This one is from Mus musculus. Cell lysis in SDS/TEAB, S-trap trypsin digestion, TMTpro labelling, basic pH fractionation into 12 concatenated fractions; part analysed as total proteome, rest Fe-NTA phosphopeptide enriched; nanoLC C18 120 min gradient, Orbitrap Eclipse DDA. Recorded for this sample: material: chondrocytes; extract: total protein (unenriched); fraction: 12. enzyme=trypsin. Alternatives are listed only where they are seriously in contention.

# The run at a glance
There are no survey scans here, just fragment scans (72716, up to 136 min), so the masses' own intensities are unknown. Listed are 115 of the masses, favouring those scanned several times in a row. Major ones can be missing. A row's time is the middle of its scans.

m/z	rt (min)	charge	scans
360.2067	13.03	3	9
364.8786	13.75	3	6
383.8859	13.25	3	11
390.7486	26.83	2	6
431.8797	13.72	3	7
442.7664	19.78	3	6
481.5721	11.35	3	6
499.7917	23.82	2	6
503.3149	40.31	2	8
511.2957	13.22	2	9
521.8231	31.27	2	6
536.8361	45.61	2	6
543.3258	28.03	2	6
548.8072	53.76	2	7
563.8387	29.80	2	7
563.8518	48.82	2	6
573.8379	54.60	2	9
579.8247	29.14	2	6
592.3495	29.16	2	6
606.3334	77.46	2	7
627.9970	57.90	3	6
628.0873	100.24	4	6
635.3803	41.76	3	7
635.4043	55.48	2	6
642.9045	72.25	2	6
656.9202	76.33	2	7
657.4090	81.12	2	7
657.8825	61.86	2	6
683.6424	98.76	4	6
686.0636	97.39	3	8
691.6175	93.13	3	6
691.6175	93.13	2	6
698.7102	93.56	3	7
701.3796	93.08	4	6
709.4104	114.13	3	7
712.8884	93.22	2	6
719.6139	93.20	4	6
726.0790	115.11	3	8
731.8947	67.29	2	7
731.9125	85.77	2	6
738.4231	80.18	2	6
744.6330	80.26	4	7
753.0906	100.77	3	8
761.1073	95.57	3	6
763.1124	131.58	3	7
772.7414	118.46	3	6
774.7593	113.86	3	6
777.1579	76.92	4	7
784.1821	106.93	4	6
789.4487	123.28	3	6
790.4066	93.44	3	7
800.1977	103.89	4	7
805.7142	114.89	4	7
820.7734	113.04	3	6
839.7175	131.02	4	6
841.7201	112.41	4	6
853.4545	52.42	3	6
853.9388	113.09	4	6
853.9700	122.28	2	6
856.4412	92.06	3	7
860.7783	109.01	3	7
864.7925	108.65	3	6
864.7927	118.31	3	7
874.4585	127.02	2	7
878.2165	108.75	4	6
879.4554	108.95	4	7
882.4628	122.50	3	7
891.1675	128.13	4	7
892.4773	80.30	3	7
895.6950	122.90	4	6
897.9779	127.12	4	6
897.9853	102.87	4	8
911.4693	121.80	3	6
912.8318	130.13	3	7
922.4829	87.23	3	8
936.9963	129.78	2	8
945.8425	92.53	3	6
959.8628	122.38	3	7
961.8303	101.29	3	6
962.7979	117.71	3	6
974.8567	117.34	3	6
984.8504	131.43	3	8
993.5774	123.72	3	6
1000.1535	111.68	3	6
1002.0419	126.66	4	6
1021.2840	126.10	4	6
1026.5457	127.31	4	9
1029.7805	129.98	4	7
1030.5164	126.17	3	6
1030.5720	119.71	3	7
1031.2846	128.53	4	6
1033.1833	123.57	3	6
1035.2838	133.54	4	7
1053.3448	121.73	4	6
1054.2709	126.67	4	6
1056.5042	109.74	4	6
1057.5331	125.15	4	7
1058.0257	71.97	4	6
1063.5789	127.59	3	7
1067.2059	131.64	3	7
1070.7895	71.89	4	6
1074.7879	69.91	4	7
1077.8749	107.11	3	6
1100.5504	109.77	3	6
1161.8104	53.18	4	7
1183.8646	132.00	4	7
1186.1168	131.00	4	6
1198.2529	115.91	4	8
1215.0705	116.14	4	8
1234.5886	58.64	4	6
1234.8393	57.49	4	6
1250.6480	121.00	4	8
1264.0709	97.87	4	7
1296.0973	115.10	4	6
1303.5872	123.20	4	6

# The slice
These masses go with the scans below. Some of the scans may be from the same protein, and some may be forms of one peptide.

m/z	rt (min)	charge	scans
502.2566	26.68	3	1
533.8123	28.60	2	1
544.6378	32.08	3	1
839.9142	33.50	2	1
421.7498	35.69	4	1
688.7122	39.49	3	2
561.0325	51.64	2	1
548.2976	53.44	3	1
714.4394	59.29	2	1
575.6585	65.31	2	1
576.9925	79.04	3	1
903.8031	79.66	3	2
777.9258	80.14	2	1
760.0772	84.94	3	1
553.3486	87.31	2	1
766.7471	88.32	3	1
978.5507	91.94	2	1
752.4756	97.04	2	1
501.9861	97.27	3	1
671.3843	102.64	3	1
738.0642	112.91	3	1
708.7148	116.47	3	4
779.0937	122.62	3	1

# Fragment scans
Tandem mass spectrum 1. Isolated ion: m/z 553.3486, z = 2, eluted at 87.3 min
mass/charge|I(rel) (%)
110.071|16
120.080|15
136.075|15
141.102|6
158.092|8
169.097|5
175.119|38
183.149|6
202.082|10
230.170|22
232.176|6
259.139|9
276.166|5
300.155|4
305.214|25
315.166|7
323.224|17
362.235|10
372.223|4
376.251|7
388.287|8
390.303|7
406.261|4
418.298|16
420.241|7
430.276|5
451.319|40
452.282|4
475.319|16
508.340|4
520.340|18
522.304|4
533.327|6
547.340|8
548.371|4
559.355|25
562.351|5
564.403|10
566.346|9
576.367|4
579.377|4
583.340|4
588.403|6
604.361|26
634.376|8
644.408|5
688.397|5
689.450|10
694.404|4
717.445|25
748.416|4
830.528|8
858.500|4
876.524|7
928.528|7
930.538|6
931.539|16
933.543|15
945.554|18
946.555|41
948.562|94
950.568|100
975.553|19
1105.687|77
Fragment assignments:
y1-NH3: 158.092
y1: 175.119
y2-NH3: 259.139
y2: 276.166
whole tag: 305.214
y3-NH3: 372.223
a1: 390.303
b1: 418.298
b2: 547.340
y5: 559.355
a3: 576.367
b3: 604.361
y6: 688.397
a4: 689.450
b4: 717.445
b5: 830.528
precursor: 1105.687
Top hit: [TMTpro]-LEGIITR
Estimated confidence: 80%
Next best: [TMTpro]-LEGLLTR (prob. 15%)

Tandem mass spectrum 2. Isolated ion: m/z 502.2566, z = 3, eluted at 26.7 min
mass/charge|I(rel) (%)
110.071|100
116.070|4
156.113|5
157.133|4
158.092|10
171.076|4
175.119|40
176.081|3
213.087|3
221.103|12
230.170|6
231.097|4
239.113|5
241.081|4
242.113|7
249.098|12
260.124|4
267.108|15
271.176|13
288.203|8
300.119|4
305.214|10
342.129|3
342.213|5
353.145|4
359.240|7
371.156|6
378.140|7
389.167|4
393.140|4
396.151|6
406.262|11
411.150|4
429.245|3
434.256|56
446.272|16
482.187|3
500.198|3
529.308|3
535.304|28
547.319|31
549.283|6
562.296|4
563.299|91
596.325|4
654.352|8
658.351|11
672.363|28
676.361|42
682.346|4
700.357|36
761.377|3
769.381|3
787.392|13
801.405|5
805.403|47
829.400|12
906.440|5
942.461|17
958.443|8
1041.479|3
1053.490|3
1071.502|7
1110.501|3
Fragment assignments:
immonium H: 110.071
y1-NH3: 158.092
y1: 175.119
ET-H2O internal: 213.087
ET internal: 231.097
EH-CO internal: 239.113
TSA-H2O internal: 242.113
EH-H2O internal: 249.098
TSA internal: 260.124
EH internal: 267.108
y2-NH3: 271.176
y2: 288.203
whole tag: 305.214
y3-NH3: 342.213
y3: 359.240
EHE-H2O internal: 378.140
ETSA internal: 389.167
EHE internal: 396.151
a1: 406.262
y4-NH3: 429.245
b1: 434.256
y4: 446.272
y5-H2O: 529.308
a2: 535.304
y5: 547.319
b2: 563.299
y6-H2O: 658.351
a3: 672.363
y6: 676.361
b3-H2O: 682.346
b3: 700.357
y7-H2O: 787.392
a4: 801.405
y7: 805.403
b4: 829.400
y8: 942.461
b5: 958.443
b6-H2O: 1041.479
y9-H2O: 1053.490
y9: 1071.502
Top hit: [TMTpro]-EEHEETSAIR
Estimated confidence: 99%
Next best: -

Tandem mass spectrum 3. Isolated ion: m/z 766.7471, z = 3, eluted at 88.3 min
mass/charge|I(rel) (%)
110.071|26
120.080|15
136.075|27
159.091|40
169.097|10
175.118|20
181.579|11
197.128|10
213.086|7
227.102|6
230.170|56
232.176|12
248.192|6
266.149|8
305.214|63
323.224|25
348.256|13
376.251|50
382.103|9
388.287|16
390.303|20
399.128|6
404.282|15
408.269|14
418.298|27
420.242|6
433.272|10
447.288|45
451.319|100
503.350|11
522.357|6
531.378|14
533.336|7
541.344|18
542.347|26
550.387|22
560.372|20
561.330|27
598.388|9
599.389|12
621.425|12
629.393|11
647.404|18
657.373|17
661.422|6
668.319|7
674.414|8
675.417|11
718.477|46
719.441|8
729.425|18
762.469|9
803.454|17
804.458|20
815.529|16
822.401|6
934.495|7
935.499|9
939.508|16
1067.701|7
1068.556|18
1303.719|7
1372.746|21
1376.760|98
Fragment assignments:
immonium Y: 136.075
immonium W: 159.091
PPA internal: 266.149
whole tag: 305.214
a1: 348.256
b1: 376.251
y5++: 408.269
b2: 447.288
y1: 451.319
y2: 550.387
b3: 560.372
y3: 621.425
b4-H2O: 629.393
b4: 647.404
y4: 718.477
y5: 815.529
b6: 939.508
b7: 1068.556
Top hit: [TMTpro]-AAISYEEWNDPPAVK[TMTpro]
Estimated confidence: 99%
Next best: -

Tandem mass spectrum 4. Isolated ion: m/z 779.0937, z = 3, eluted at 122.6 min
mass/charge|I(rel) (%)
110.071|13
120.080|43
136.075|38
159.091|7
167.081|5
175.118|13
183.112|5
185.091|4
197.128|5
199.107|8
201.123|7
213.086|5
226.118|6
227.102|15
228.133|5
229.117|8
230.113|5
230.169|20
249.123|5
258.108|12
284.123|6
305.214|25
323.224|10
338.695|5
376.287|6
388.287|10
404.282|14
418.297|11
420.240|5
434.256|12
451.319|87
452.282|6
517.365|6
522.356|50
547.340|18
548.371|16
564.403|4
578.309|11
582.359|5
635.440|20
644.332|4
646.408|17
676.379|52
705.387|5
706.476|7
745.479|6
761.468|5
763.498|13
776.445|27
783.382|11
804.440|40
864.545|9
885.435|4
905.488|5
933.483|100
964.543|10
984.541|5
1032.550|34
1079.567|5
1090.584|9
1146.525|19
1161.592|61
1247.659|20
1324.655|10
Fragment assignments:
immonium F: 120.080
immonium Y: 136.075
EV-CO internal: 201.123
EV internal: 229.117
TGA internal: 230.113
FT internal: 249.123
EQ internal: 258.108
whole tag: 305.214
b1: 434.256
y1: 451.319
y2: 522.356
b2: 547.340
y3: 635.440
b3: 676.379
y4: 706.476
y5: 763.498
a4: 776.445
b4: 804.440
y6: 864.545
a5: 905.488
b5: 933.483
b6: 1032.550
b7: 1161.592
b8: 1324.655
Top hit: [TMTpro]-ELEQEVEYFTGALAK[TMTpro]
Estimated confidence: 99%
Next best: -

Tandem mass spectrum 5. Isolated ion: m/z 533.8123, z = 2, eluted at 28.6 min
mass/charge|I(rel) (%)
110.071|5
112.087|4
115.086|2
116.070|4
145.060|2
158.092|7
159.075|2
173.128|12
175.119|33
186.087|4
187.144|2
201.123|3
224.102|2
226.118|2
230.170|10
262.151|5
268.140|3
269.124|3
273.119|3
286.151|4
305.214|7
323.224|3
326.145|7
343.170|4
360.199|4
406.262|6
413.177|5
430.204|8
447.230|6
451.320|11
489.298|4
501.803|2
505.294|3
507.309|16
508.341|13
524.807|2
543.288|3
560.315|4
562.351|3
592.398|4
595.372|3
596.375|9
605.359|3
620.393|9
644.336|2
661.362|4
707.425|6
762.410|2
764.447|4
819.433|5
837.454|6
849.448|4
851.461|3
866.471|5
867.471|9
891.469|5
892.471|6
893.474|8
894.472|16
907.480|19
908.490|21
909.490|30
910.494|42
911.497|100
Fragment assignments:
immonium R-NH3: 112.087
y1-NH3: 158.092
y1: 175.119
SGQ internal: 273.119
y2-NH3: 286.151
whole tag: 305.214
y3-NH3: 343.170
y3: 360.199
b1: 406.262
y4-NH3: 430.204
y4: 447.230
b2-H2O: 489.298
b2: 507.309
precursor-H2O++: 524.807
y5-NH3: 543.288
y5: 560.315
a3: 592.398
b3: 620.393
y6-NH3: 644.336
y6: 661.362
b4: 707.425
b5: 764.447
Top hit: [TMTpro]-TTISGQR
Estimated confidence: 98%
Next best: -

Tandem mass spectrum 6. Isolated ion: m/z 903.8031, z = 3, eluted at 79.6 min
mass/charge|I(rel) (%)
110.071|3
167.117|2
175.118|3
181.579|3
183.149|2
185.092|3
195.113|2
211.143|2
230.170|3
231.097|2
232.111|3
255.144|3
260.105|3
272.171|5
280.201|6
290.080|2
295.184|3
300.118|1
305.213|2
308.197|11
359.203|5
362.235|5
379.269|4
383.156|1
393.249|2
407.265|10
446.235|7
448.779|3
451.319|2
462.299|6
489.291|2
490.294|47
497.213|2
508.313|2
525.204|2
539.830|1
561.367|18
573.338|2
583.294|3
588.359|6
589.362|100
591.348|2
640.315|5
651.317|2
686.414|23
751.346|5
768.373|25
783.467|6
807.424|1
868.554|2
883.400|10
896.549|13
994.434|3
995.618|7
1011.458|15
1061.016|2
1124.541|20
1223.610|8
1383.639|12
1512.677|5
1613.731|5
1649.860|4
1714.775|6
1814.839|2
Fragment assignments:
immonium H: 110.071
PP-CO internal: 167.117
y1: 175.118
PL-CO internal: 183.149
SP internal: 185.092
PP internal: 195.113
PL internal: 211.143
TE internal: 231.097
C[Carbamidomethyl]V-CO internal: 232.111
y2-NH3: 255.144
C[Carbamidomethyl]V internal: 260.105
y2: 272.171
EC[Carbamidomethyl] internal: 290.080
whole tag: 305.213
PPL internal: 308.197
y3: 359.203
b1: 362.235
VPPL internal: 407.265
y4: 446.235
a2: 462.299
b2: 490.294
PPLVT internal: 508.313
a3: 561.367
y5: 583.294
b3: 589.362
y6: 640.315
b4: 686.414
y7-NH3: 751.346
y7: 768.373
b5: 783.467
a6: 868.554
y8: 883.400
b6: 896.549
y9-NH3: 994.434
b7: 995.618
y9: 1011.458
y19++: 1061.016
y10: 1124.541
y11: 1223.610
y12: 1383.639
y13: 1512.677
y14: 1613.731
y15: 1714.775
Top hit: [TMTpro]-GQVPPLVTTEC[Carbamidomethyl]VIQDQGHSSPR
Estimated confidence: 99%
Next best: -

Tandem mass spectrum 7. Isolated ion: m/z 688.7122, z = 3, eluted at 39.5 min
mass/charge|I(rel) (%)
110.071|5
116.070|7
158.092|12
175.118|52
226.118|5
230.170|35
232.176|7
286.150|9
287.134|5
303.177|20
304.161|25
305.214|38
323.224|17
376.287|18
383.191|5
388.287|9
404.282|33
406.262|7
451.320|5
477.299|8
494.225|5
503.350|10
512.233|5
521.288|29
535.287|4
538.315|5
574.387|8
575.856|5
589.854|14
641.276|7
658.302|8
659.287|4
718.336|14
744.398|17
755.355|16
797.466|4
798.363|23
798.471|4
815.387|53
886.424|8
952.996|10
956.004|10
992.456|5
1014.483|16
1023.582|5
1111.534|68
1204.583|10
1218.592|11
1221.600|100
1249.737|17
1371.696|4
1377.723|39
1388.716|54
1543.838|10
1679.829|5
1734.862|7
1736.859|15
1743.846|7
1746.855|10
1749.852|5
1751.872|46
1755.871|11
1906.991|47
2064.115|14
Fragment assignments:
y1-NH3: 158.092
y1: 175.118
PGA internal: 226.118
y2-H2O: 286.150
y2-NH3: 287.134
y2: 304.161
whole tag: 305.214
PPST internal: 383.191
b1: 406.262
b3++: 477.299
PPSTE internal: 512.233
b2: 521.288
b6++: 589.854
PPSTEE internal: 641.276
y6: 718.336
y7-NH3: 798.363
y7: 815.387
y8: 886.424
y10: 1014.483
y11: 1111.534
b7: 1249.737
y12: 1543.838
precursor: 2064.115
Top hit: [TMTpro]-TDK[TMTpro]PGAAPPSTEER
Estimated confidence: 99%
Next best: -

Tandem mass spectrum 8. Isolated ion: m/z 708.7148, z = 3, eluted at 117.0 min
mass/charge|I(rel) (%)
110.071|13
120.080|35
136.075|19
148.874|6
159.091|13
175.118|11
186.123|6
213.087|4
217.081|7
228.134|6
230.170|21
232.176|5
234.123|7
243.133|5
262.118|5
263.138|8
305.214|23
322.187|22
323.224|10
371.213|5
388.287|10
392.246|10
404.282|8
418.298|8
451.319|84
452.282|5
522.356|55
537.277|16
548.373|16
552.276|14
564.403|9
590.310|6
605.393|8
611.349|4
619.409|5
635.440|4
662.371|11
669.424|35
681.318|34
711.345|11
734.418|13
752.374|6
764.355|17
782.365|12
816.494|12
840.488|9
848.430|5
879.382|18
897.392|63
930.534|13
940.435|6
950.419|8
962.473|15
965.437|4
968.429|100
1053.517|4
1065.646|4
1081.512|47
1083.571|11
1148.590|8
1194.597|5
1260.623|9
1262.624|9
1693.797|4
Fragment assignments:
immonium F: 120.080
TD internal: 217.081
IN internal: 228.134
NF-CO internal: 234.123
NF internal: 262.118
whole tag: 305.214
b1: 392.246
y1: 451.319
y2: 522.356
b2: 552.276
y3: 669.424
b3: 681.318
b4-H2O: 764.355
b4: 782.365
y4: 816.494
b5-H2O: 879.382
b5: 897.392
y5: 930.534
a6: 940.435
b6-H2O: 950.419
b6: 968.429
a7: 1053.517
b7: 1081.512
b8: 1194.597
Top hit: [TMTpro]-SC[Carbamidomethyl]ETDALINFFAK[TMTpro]
Estimated confidence: 99%
Next best: -

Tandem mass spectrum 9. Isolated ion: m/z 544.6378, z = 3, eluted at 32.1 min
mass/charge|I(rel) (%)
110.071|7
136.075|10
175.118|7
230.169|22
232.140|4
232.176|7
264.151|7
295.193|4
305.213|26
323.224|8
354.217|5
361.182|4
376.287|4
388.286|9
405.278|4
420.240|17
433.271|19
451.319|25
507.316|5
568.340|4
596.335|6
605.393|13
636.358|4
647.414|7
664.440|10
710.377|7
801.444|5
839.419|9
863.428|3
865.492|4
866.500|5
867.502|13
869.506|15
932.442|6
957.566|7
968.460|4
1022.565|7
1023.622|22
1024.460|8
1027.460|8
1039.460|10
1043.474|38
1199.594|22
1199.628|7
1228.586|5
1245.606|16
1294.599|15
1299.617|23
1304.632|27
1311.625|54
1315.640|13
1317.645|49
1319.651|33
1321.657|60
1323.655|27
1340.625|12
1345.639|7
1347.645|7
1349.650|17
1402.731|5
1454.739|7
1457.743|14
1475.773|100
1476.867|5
Fragment assignments:
immonium Y: 136.075
whole tag: 305.213
a1: 405.278
b1: 433.271
y1: 451.319
a2: 568.340
b2: 596.335
y3-NH3: 647.414
y3: 664.440
b3: 710.377
b4: 839.419
b5: 968.460
y7: 1199.628
Top hit: [TMTpro]-QYNEEGRK[TMTpro]
Estimated confidence: 90%
Next best: -

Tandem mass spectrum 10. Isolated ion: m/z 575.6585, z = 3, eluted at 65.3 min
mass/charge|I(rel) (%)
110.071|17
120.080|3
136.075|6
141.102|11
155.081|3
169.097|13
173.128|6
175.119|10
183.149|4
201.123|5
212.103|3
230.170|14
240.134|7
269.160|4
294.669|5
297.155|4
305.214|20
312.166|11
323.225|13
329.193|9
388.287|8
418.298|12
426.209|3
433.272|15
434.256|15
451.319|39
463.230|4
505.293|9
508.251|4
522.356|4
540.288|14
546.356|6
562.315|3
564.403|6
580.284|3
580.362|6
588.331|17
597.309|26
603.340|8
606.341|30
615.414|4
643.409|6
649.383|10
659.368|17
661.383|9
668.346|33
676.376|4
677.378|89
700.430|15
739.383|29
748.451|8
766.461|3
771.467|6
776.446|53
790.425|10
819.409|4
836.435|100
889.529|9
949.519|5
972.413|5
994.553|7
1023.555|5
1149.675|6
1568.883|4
Fragment assignments:
PA-CO internal: 141.102
GP internal: 155.081
PA internal: 169.097
y1: 175.119
PN internal: 212.103
PAA internal: 240.134
PAAG internal: 297.155
whole tag: 305.214
y3-NH3: 312.166
y3: 329.193
y4-NH3: 426.209
b1: 434.256
b2: 505.293
PAAGPN internal: 508.251
y5: 540.288
y6-NH3: 580.284
b3-H2O: 588.331
y6: 597.309
b3: 606.341
a4: 649.383
b4-H2O: 659.368
y7: 668.346
b4: 677.378
y8: 739.383
a5: 748.451
b5: 776.446
y9-NH3: 819.409
y9: 836.435
b6: 889.529
y10: 949.519
Top hit: [TMTpro]-EATAVLPAAGPNPGR
Estimated confidence: 99%
Next best: -

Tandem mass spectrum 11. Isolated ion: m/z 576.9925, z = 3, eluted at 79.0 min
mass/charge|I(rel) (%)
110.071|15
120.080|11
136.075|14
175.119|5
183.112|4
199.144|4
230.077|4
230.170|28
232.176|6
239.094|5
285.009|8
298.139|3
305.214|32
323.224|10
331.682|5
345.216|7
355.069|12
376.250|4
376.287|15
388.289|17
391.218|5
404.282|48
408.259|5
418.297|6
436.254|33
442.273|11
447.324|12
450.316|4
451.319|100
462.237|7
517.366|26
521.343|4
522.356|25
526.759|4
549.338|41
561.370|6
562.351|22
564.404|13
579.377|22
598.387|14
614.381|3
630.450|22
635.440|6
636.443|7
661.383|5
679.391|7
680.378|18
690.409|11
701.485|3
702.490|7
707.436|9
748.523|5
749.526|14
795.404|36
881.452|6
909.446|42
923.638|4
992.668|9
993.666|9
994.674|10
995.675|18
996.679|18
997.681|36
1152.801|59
Fragment assignments:
whole tag: 305.214
a1: 408.259
b1: 436.254
y1: 451.319
a2: 521.343
b2: 549.338
y2-H2O: 561.370
y2-NH3: 562.351
y2: 579.377
b3: 680.378
y3-NH3: 690.409
y3: 707.436
b4: 795.404
a5: 881.452
b5: 909.446
Top hit: [TMTpro]-MIMN[Deamidated]NIQQK[TMTpro]
Estimated confidence: 95%
Next best: -

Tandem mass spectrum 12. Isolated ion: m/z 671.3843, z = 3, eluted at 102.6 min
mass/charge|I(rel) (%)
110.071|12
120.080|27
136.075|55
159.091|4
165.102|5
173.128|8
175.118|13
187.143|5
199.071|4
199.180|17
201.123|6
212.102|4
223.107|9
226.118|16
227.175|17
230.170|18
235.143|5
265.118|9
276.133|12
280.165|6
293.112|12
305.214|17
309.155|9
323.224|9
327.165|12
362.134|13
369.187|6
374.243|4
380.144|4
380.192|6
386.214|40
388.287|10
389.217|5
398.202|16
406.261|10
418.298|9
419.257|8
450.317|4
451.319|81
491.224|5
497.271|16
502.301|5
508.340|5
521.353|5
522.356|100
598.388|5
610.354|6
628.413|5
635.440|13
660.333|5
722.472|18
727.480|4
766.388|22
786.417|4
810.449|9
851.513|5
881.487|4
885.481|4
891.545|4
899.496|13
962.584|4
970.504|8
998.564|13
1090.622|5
Fragment assignments:
immonium F: 120.080
immonium Y: 136.075
SL-CO internal: 173.128
a2: 199.180
SL internal: 201.123
QP internal: 226.118
b2: 227.175
YE-CO internal: 265.118
FQ internal: 276.133
YE internal: 293.112
whole tag: 305.214
PQT-H2O internal: 309.155
PQT internal: 327.165
YES-H2O internal: 362.134
b3: 374.243
YES internal: 380.144
LFQ internal: 389.217
PQTA internal: 398.202
y1: 451.319
PQTAV internal: 497.271
b4: 502.301
y2: 522.356
y3: 635.440
PQTAVY internal: 660.333
y4: 722.472
b7-H2O: 810.449
y5: 851.513
b8-H2O: 881.487
b8: 899.496
b9: 998.564
Top hit: ILFQPQTAVYESLAK[TMTpro]
Estimated confidence: 99%
Next best: -

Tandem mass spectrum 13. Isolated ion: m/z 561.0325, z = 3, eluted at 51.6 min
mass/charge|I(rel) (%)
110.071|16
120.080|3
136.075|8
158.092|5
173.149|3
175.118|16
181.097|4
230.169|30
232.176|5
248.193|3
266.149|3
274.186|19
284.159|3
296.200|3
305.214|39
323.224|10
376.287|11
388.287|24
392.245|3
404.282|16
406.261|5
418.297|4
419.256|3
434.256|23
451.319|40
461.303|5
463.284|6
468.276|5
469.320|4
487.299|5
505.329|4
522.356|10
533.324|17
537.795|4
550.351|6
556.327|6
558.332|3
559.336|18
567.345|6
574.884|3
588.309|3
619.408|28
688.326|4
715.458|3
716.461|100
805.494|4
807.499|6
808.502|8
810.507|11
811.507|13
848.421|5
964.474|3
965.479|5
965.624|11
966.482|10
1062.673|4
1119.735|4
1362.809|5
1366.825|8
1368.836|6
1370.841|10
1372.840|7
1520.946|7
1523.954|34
Fragment assignments:
PPA internal: 266.149
whole tag: 305.214
a1: 406.261
b1: 434.256
y1: 451.319
a2: 505.329
y2: 522.356
b2: 533.324
y5++: 574.884
y3: 619.408
y4: 716.461
b3: 965.624
b4: 1062.673
Top hit: [TMTpro]-EVK[TMTpro]PPAK[TMTpro]
Estimated confidence: 99%
Next best: -

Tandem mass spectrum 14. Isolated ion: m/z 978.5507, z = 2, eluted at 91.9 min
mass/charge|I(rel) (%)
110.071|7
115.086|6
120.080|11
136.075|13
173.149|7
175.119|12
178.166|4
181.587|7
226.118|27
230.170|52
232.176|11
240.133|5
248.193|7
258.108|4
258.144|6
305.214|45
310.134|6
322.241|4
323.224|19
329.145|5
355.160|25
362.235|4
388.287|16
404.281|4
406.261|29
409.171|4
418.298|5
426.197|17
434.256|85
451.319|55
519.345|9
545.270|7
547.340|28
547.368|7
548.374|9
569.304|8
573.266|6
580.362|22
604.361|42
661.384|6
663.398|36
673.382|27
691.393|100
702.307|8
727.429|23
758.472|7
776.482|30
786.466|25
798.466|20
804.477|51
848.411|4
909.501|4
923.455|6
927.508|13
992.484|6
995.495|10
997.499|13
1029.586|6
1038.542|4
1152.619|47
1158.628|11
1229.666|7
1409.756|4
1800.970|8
Fragment assignments:
immonium F: 120.080
PQ internal: 226.118
LGS-H2O internal: 240.133
QE internal: 258.108
LGS internal: 258.144
whole tag: 305.214
QEA internal: 329.145
PQE internal: 355.160
a1: 406.261
PQEA internal: 426.197
b1: 434.256
y1: 451.319
a2: 519.345
b2: 547.340
PQEAF internal: 573.266
y2: 580.362
b3: 604.361
a4: 663.398
b4-H2O: 673.382
b4: 691.393
PQEAFE internal: 702.307
y3: 727.429
a5: 776.482
b5-H2O: 786.466
y4: 798.466
b5: 804.477
y5-H2O: 909.501
y5: 927.508
b7: 1029.586
y6-NH3: 1038.542
y7: 1152.619
b8: 1158.628
b9: 1229.666
y10: 1409.756
Top hit: [TMTpro]-ELGSLPQEAFEK[TMTpro]
Estimated confidence: 99%
Next best: -

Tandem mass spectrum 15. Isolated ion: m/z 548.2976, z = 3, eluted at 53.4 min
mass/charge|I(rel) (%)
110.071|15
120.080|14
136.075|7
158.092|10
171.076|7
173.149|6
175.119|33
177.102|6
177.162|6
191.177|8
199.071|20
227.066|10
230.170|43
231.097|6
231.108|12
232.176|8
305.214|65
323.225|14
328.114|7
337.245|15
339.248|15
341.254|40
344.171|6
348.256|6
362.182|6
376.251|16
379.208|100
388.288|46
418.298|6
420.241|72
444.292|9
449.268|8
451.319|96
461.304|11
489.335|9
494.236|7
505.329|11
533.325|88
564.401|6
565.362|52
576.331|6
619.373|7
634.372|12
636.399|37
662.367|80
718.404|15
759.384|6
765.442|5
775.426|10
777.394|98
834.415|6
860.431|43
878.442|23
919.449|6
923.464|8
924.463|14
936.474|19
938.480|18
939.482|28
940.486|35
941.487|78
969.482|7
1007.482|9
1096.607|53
Fragment assignments:
TE internal: 231.097
whole tag: 305.214
b1: 420.241
y1: 451.319
a2: 505.329
b2: 533.325
y2: 565.362
y3-NH3: 619.373
a3: 634.372
y3: 636.399
b3: 662.367
b4-H2O: 759.384
y4: 765.442
b4: 777.394
b5-H2O: 860.431
b5: 878.442
b6: 1007.482
Top hit: [TMTpro]-DLEDTEANK[TMTpro]
Estimated confidence: 99%
Next best: -
Likely co-fragmented peptide: [TMTpro]-AINDGFR, charge 2, m/z 548.81; its peaks: y1 175.119, y3 379.208, b2 489.335, y4 494.236, b4 718.404, b5 775.426

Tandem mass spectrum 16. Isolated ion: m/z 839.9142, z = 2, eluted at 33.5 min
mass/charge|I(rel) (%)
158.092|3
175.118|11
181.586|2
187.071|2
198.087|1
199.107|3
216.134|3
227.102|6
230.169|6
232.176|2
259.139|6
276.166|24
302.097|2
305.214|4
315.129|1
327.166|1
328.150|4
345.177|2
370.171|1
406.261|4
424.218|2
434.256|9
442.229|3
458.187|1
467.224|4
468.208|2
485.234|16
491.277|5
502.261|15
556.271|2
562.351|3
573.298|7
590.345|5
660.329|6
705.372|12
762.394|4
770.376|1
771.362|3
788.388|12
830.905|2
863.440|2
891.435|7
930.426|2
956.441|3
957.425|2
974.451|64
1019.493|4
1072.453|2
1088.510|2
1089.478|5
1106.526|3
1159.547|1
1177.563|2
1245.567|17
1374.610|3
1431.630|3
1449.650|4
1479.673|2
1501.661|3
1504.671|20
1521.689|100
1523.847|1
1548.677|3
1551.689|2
Fragment assignments:
y1-NH3: 158.092
y1: 175.118
GE internal: 187.071
PE-CO internal: 199.107
PE internal: 227.102
y2-NH3: 259.139
y2: 276.166
DGE internal: 302.097
whole tag: 305.214
GEQ internal: 315.129
PET internal: 328.150
a1: 406.261
b1: 434.256
y4-NH3: 485.234
b2: 491.277
y4: 502.261
y5-NH3: 556.271
a3: 562.351
y5: 573.298
b3: 590.345
y6: 660.329
b4: 705.372
b5: 762.394
y7-H2O: 770.376
y7-NH3: 771.362
y7: 788.388
precursor-H2O++: 830.905
a6: 863.440
b6: 891.435
y9-H2O: 956.441
y9-NH3: 957.425
y9: 974.451
b7: 1019.493
y10-NH3: 1072.453
b8-H2O: 1088.510
y10: 1089.478
b8: 1106.526
b9-H2O: 1159.547
b9: 1177.563
y12: 1245.567
Top hit: [TMTpro]-EGVDGEQSAPETR
Estimated confidence: 99%
Next best: -

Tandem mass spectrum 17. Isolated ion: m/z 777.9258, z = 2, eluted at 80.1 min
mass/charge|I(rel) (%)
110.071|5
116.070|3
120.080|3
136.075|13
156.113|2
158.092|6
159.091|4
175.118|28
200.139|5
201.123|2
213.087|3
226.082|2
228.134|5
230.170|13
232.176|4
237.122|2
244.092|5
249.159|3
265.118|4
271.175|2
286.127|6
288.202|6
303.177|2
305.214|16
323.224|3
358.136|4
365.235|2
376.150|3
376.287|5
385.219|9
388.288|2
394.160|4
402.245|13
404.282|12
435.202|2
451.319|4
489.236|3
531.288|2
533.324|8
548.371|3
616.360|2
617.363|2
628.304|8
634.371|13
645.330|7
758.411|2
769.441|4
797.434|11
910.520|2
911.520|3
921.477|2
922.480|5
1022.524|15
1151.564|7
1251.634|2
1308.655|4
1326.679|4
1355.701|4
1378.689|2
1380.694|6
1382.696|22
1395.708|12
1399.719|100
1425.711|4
Fragment assignments:
immonium Y: 136.075
y1-NH3: 158.092
y1: 175.118
y2-NH3: 271.175
y2: 288.202
whole tag: 305.214
NEN internal: 358.136
ETY-H2O internal: 376.150
a1: 376.287
y3-NH3: 385.219
ETY internal: 394.160
y3: 402.245
b1: 404.282
y4: 531.288
b2: 533.324
b3-H2O: 616.360
y5-NH3: 628.304
b3: 634.371
y5: 645.330
y6: 758.411
a4: 769.441
b4: 797.434
b5: 910.520
y7: 921.477
y8: 1022.524
y9: 1151.564
Top hit: [TMTpro]-VETYLNENLR
Estimated confidence: 99%
Next best: -

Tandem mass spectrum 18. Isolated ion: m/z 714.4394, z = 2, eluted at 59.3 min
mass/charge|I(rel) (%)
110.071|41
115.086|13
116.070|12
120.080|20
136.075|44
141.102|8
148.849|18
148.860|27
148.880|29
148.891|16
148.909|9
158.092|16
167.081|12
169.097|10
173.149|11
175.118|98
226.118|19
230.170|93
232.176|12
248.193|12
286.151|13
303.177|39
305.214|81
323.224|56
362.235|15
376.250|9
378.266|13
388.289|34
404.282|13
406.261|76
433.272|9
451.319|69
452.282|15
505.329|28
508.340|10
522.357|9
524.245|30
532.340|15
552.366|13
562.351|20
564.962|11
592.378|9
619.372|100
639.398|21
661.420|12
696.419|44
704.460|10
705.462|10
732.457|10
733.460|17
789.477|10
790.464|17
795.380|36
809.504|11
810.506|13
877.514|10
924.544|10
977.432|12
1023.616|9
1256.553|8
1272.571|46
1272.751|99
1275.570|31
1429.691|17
Fragment assignments:
whole tag: 305.214
a1: 378.266
b1: 406.261
y1: 451.319
b2: 505.329
y2: 552.366
b3: 619.372
y3: 639.398
y4: 696.419
a4: 704.460
b4: 732.457
b5: 789.477
y5: 809.504
Top hit: [TMTpro]-TVNIGSTK[TMTpro]
Estimated confidence: 99%
Next best: -

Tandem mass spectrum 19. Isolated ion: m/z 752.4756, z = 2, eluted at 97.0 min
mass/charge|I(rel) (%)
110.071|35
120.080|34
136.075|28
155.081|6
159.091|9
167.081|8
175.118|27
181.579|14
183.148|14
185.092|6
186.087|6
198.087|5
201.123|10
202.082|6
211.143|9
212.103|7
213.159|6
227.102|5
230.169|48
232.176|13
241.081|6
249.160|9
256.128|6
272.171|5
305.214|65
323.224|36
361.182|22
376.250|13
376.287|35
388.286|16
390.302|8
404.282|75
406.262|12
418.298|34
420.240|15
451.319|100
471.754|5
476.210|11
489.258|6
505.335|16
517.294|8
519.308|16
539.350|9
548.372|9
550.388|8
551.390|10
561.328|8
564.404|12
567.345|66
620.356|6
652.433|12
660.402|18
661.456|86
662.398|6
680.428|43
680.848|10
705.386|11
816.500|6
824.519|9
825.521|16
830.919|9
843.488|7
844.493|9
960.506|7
Fragment assignments:
immonium Y: 136.075
PL-CO internal: 183.148
PL internal: 211.143
whole tag: 305.214
a1: 376.287
b1: 404.282
y1: 451.319
a2: 539.350
y2: 564.404
b2: 567.345
a3: 652.433
y3: 661.456
b3: 680.428
y4: 824.519
b4: 843.488
Top hit: [TMTpro]-VYIYPLK[TMTpro]
Estimated confidence: 98%
Next best: -

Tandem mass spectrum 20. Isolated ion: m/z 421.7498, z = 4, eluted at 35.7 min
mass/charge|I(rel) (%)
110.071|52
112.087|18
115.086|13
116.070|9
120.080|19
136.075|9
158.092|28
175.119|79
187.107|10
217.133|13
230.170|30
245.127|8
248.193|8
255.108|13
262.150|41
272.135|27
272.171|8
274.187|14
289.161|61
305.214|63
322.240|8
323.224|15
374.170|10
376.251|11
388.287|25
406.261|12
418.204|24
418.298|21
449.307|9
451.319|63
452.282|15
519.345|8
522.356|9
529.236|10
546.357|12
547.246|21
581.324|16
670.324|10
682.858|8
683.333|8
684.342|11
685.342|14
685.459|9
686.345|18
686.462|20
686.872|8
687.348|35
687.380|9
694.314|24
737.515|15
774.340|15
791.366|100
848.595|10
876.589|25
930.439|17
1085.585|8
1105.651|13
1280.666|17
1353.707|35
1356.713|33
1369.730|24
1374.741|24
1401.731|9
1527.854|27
Fragment assignments:
immonium R-NH3: 112.087
immonium F: 120.080
y1-NH3: 158.092
y1: 175.119
y2-NH3: 272.135
y2: 289.161
whole tag: 305.214
PFE internal: 374.170
y3: 418.204
y4-H2O: 529.236
y4: 547.246
y5: 694.314
b1: 737.515
y6-NH3: 774.340
y6: 791.366
b2-NH3: 876.589
y7-NH3: 930.439
Top hit: [TMTpro]-K[TMTpro]RPFEENR
Estimated confidence: 99%
Next best: -

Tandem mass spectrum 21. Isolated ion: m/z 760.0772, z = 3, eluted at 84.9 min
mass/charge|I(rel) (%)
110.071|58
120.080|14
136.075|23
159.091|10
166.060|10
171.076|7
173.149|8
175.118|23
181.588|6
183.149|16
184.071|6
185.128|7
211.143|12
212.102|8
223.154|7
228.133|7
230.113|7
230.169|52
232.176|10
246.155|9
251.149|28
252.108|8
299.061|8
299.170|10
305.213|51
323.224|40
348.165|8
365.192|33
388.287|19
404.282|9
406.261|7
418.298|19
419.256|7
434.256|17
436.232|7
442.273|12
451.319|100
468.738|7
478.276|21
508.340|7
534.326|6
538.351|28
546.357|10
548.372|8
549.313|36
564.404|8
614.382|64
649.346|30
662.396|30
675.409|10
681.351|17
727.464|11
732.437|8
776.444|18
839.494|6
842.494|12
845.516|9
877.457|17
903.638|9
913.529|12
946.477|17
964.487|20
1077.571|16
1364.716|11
Fragment assignments:
immonium H: 110.071
immonium Y: 136.075
LA internal: 185.128
TQ-H2O internal: 212.102
a2: 223.154
NL internal: 228.133
TQ internal: 230.113
b2: 251.149
HN internal: 252.108
NLA internal: 299.170
whole tag: 305.213
b3-NH3: 348.165
b3: 365.192
HNLA internal: 436.232
y1: 451.319
b8++: 468.738
b4: 478.276
b5: 549.313
y2: 614.382
b6: 662.396
y3: 727.464
b7: 776.444
y4: 842.494
y5: 913.529
Top hit: IHNLALNC[Carbamidomethyl]STQLADLYK[TMTpro]
Estimated confidence: 99%
Next best: -

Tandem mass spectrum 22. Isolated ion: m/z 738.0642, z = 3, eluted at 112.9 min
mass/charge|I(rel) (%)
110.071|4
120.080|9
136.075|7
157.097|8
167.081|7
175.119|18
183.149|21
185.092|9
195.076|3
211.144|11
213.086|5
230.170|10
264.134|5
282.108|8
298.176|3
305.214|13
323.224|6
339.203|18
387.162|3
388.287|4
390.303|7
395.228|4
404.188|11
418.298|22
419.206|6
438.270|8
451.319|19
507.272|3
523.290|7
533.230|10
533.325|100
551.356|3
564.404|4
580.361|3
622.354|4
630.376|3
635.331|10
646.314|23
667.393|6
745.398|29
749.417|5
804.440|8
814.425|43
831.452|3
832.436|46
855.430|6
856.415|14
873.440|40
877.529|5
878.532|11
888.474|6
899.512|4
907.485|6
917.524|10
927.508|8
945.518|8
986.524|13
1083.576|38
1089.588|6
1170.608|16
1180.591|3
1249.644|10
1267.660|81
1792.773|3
Fragment assignments:
PS-CO internal: 157.097
PS-H2O internal: 167.081
y1: 175.119
IP-CO internal: 183.149
PS internal: 185.092
IP internal: 211.144
DP internal: 213.086
SIP internal: 298.176
whole tag: 305.214
PIQ internal: 339.203
y3-NH3: 387.162
a1: 390.303
IPSP internal: 395.228
y3: 404.188
b1: 418.298
PIQV internal: 438.270
PSPIQ internal: 523.290
y4: 533.230
b2: 533.325
PIQVI internal: 551.356
PSPIQV internal: 622.354
b3: 630.376
y5: 646.314
b4: 745.398
a5: 804.440
b5-H2O: 814.425
b5: 832.436
y7-H2O: 855.430
y7-NH3: 856.415
y7: 873.440
a6: 917.524
b6-H2O: 927.508
b6: 945.518
y8: 986.524
y9: 1083.576
y10: 1170.608
y11-H2O: 1249.644
y11: 1267.660
Top hit: [TMTpro]-LDPDSIPSPIQVIENDR
Estimated confidence: 99%
Next best: -

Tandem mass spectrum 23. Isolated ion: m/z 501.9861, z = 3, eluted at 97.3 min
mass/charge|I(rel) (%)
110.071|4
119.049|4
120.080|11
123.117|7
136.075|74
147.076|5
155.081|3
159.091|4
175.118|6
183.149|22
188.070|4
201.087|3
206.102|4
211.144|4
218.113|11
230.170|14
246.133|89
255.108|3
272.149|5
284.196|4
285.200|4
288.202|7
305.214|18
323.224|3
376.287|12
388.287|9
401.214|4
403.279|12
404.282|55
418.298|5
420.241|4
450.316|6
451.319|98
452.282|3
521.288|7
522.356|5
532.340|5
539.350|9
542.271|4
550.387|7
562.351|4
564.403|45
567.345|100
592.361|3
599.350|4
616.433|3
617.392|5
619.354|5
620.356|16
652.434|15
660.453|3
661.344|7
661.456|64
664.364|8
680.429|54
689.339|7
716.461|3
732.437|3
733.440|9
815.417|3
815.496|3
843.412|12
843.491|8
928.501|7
Same neutral mass as scan 19, at another charge and at about the same time. Recurring here: that scan's b1, b2, b3, b4, y1, y2 and y3.
Fragment assignments:
immonium Y: 136.075
PL-CO internal: 183.149
PL internal: 211.144
whole tag: 305.214
a1: 376.287
b1: 404.282
y1: 451.319
a2: 539.350
y2: 564.403
b2: 567.345
a3: 652.434
y3: 661.456
b3: 680.429
a4: 815.496
b4: 843.491
Top hit: [TMTpro]-VYIYPLK[TMTpro]
Estimated confidence: 98%
Next best: -

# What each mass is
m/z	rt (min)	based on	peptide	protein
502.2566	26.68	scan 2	[TMTpro]-EEHEETSAIR	Sec24d
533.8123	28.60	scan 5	[TMTpro]-TTISGQR	Sec24d
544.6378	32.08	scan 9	[TMTpro]-QYNEEGRK[TMTpro]	Hnrnpul1
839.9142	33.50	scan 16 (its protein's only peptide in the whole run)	[TMTpro]-EGVDGEQSAPETR	Sash1 (rests on one peptide)
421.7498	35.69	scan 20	[TMTpro]-K[TMTpro]RPFEENR	Hnrnpul1
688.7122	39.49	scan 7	[TMTpro]-TDK[TMTpro]PGAAPPSTEER	Med12
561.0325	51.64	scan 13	[TMTpro]-EVK[TMTpro]PPAK[TMTpro]	Med12
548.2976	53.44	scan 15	[TMTpro]-DLEDTEANK[TMTpro]	Smc3
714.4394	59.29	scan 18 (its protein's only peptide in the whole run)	[TMTpro]-TVNIGSTK[TMTpro]	Sema7a (rests on one peptide)
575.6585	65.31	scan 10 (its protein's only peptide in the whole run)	[TMTpro]-EATAVLPAAGPNPGR	Slc49a4 (rests on one peptide)
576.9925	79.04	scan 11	[TMTpro]-MIMN[Deamidated]NIQQK[TMTpro]	Sec24d
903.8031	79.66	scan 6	[TMTpro]-GQVPPLVTTEC[Carbamidomethyl]VIQDQGHSSPR	Sec24d
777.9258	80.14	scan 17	[TMTpro]-VETYLNENLR	Smc3
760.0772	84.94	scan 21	IHNLALNC[Carbamidomethyl]STQLADLYK[TMTpro]	Sec24d
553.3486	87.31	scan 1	[TMTpro]-LEGIITR (I or L uncertain)	Smc3 (or a close relative)
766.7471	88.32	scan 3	[TMTpro]-AAISYEEWNDPPAVK[TMTpro]	Ext2
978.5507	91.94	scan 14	[TMTpro]-ELGSLPQEAFEK[TMTpro]	Smc3
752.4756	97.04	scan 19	[TMTpro]-VYIYPLK[TMTpro]	Ext2
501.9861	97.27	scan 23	[TMTpro]-VYIYPLK[TMTpro]	Ext2
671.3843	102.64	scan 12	ILFQPQTAVYESLAK[TMTpro]	Sec24d
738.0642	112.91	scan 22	[TMTpro]-LDPDSIPSPIQVIENDR	Sec24d
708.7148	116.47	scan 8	[TMTpro]-SC[Carbamidomethyl]ETDALINFFAK[TMTpro]	Sec24d
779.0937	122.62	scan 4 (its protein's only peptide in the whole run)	[TMTpro]-ELEQEVEYFTGALAK[TMTpro]	Alkbh2 (rests on one peptide)

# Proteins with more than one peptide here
- Scans 1, 14, 15 and 17: 4 peptides of Structural maintenance of chromosomes protein 3 (Smc3, Q9CW03). These scans cover residues 419-427, 821-837 and 945-956 of its 1217 residues. 1 of the peptides could also come from a close relative.
- Scans 2, 5, 6, 8, 11, 12, 21 and 22: 8 peptides of SEC24 homolog D, COPII coat complex component (Sec24d, Q6NXL1). These scans cover residues 259-275, 289-310, 475-484, 609-623, 752-758, 762-791 and 972-980 of its 1032 residues.
- Scans 3, 19 and 23: 2 peptides of Exostosin-2 (Ext2, P70428). These scans cover residues 106-112 and 422-436 of its 718 residues.
- Scans 7 and 13: 2 peptides of Mediator of RNA polymerase II transcription subunit 12 (Med12, A2AGH6). These scans cover residues 710-716 and 1771-1784 of its 2190 residues.
- Scans 9 and 20: 2 peptides of Heterogeneous nuclear ribonucleoprotein U-like protein 1 (Hnrnpul1, Q8VDM6). These scans cover residues 173-180 and 594-601 of its 859 residues.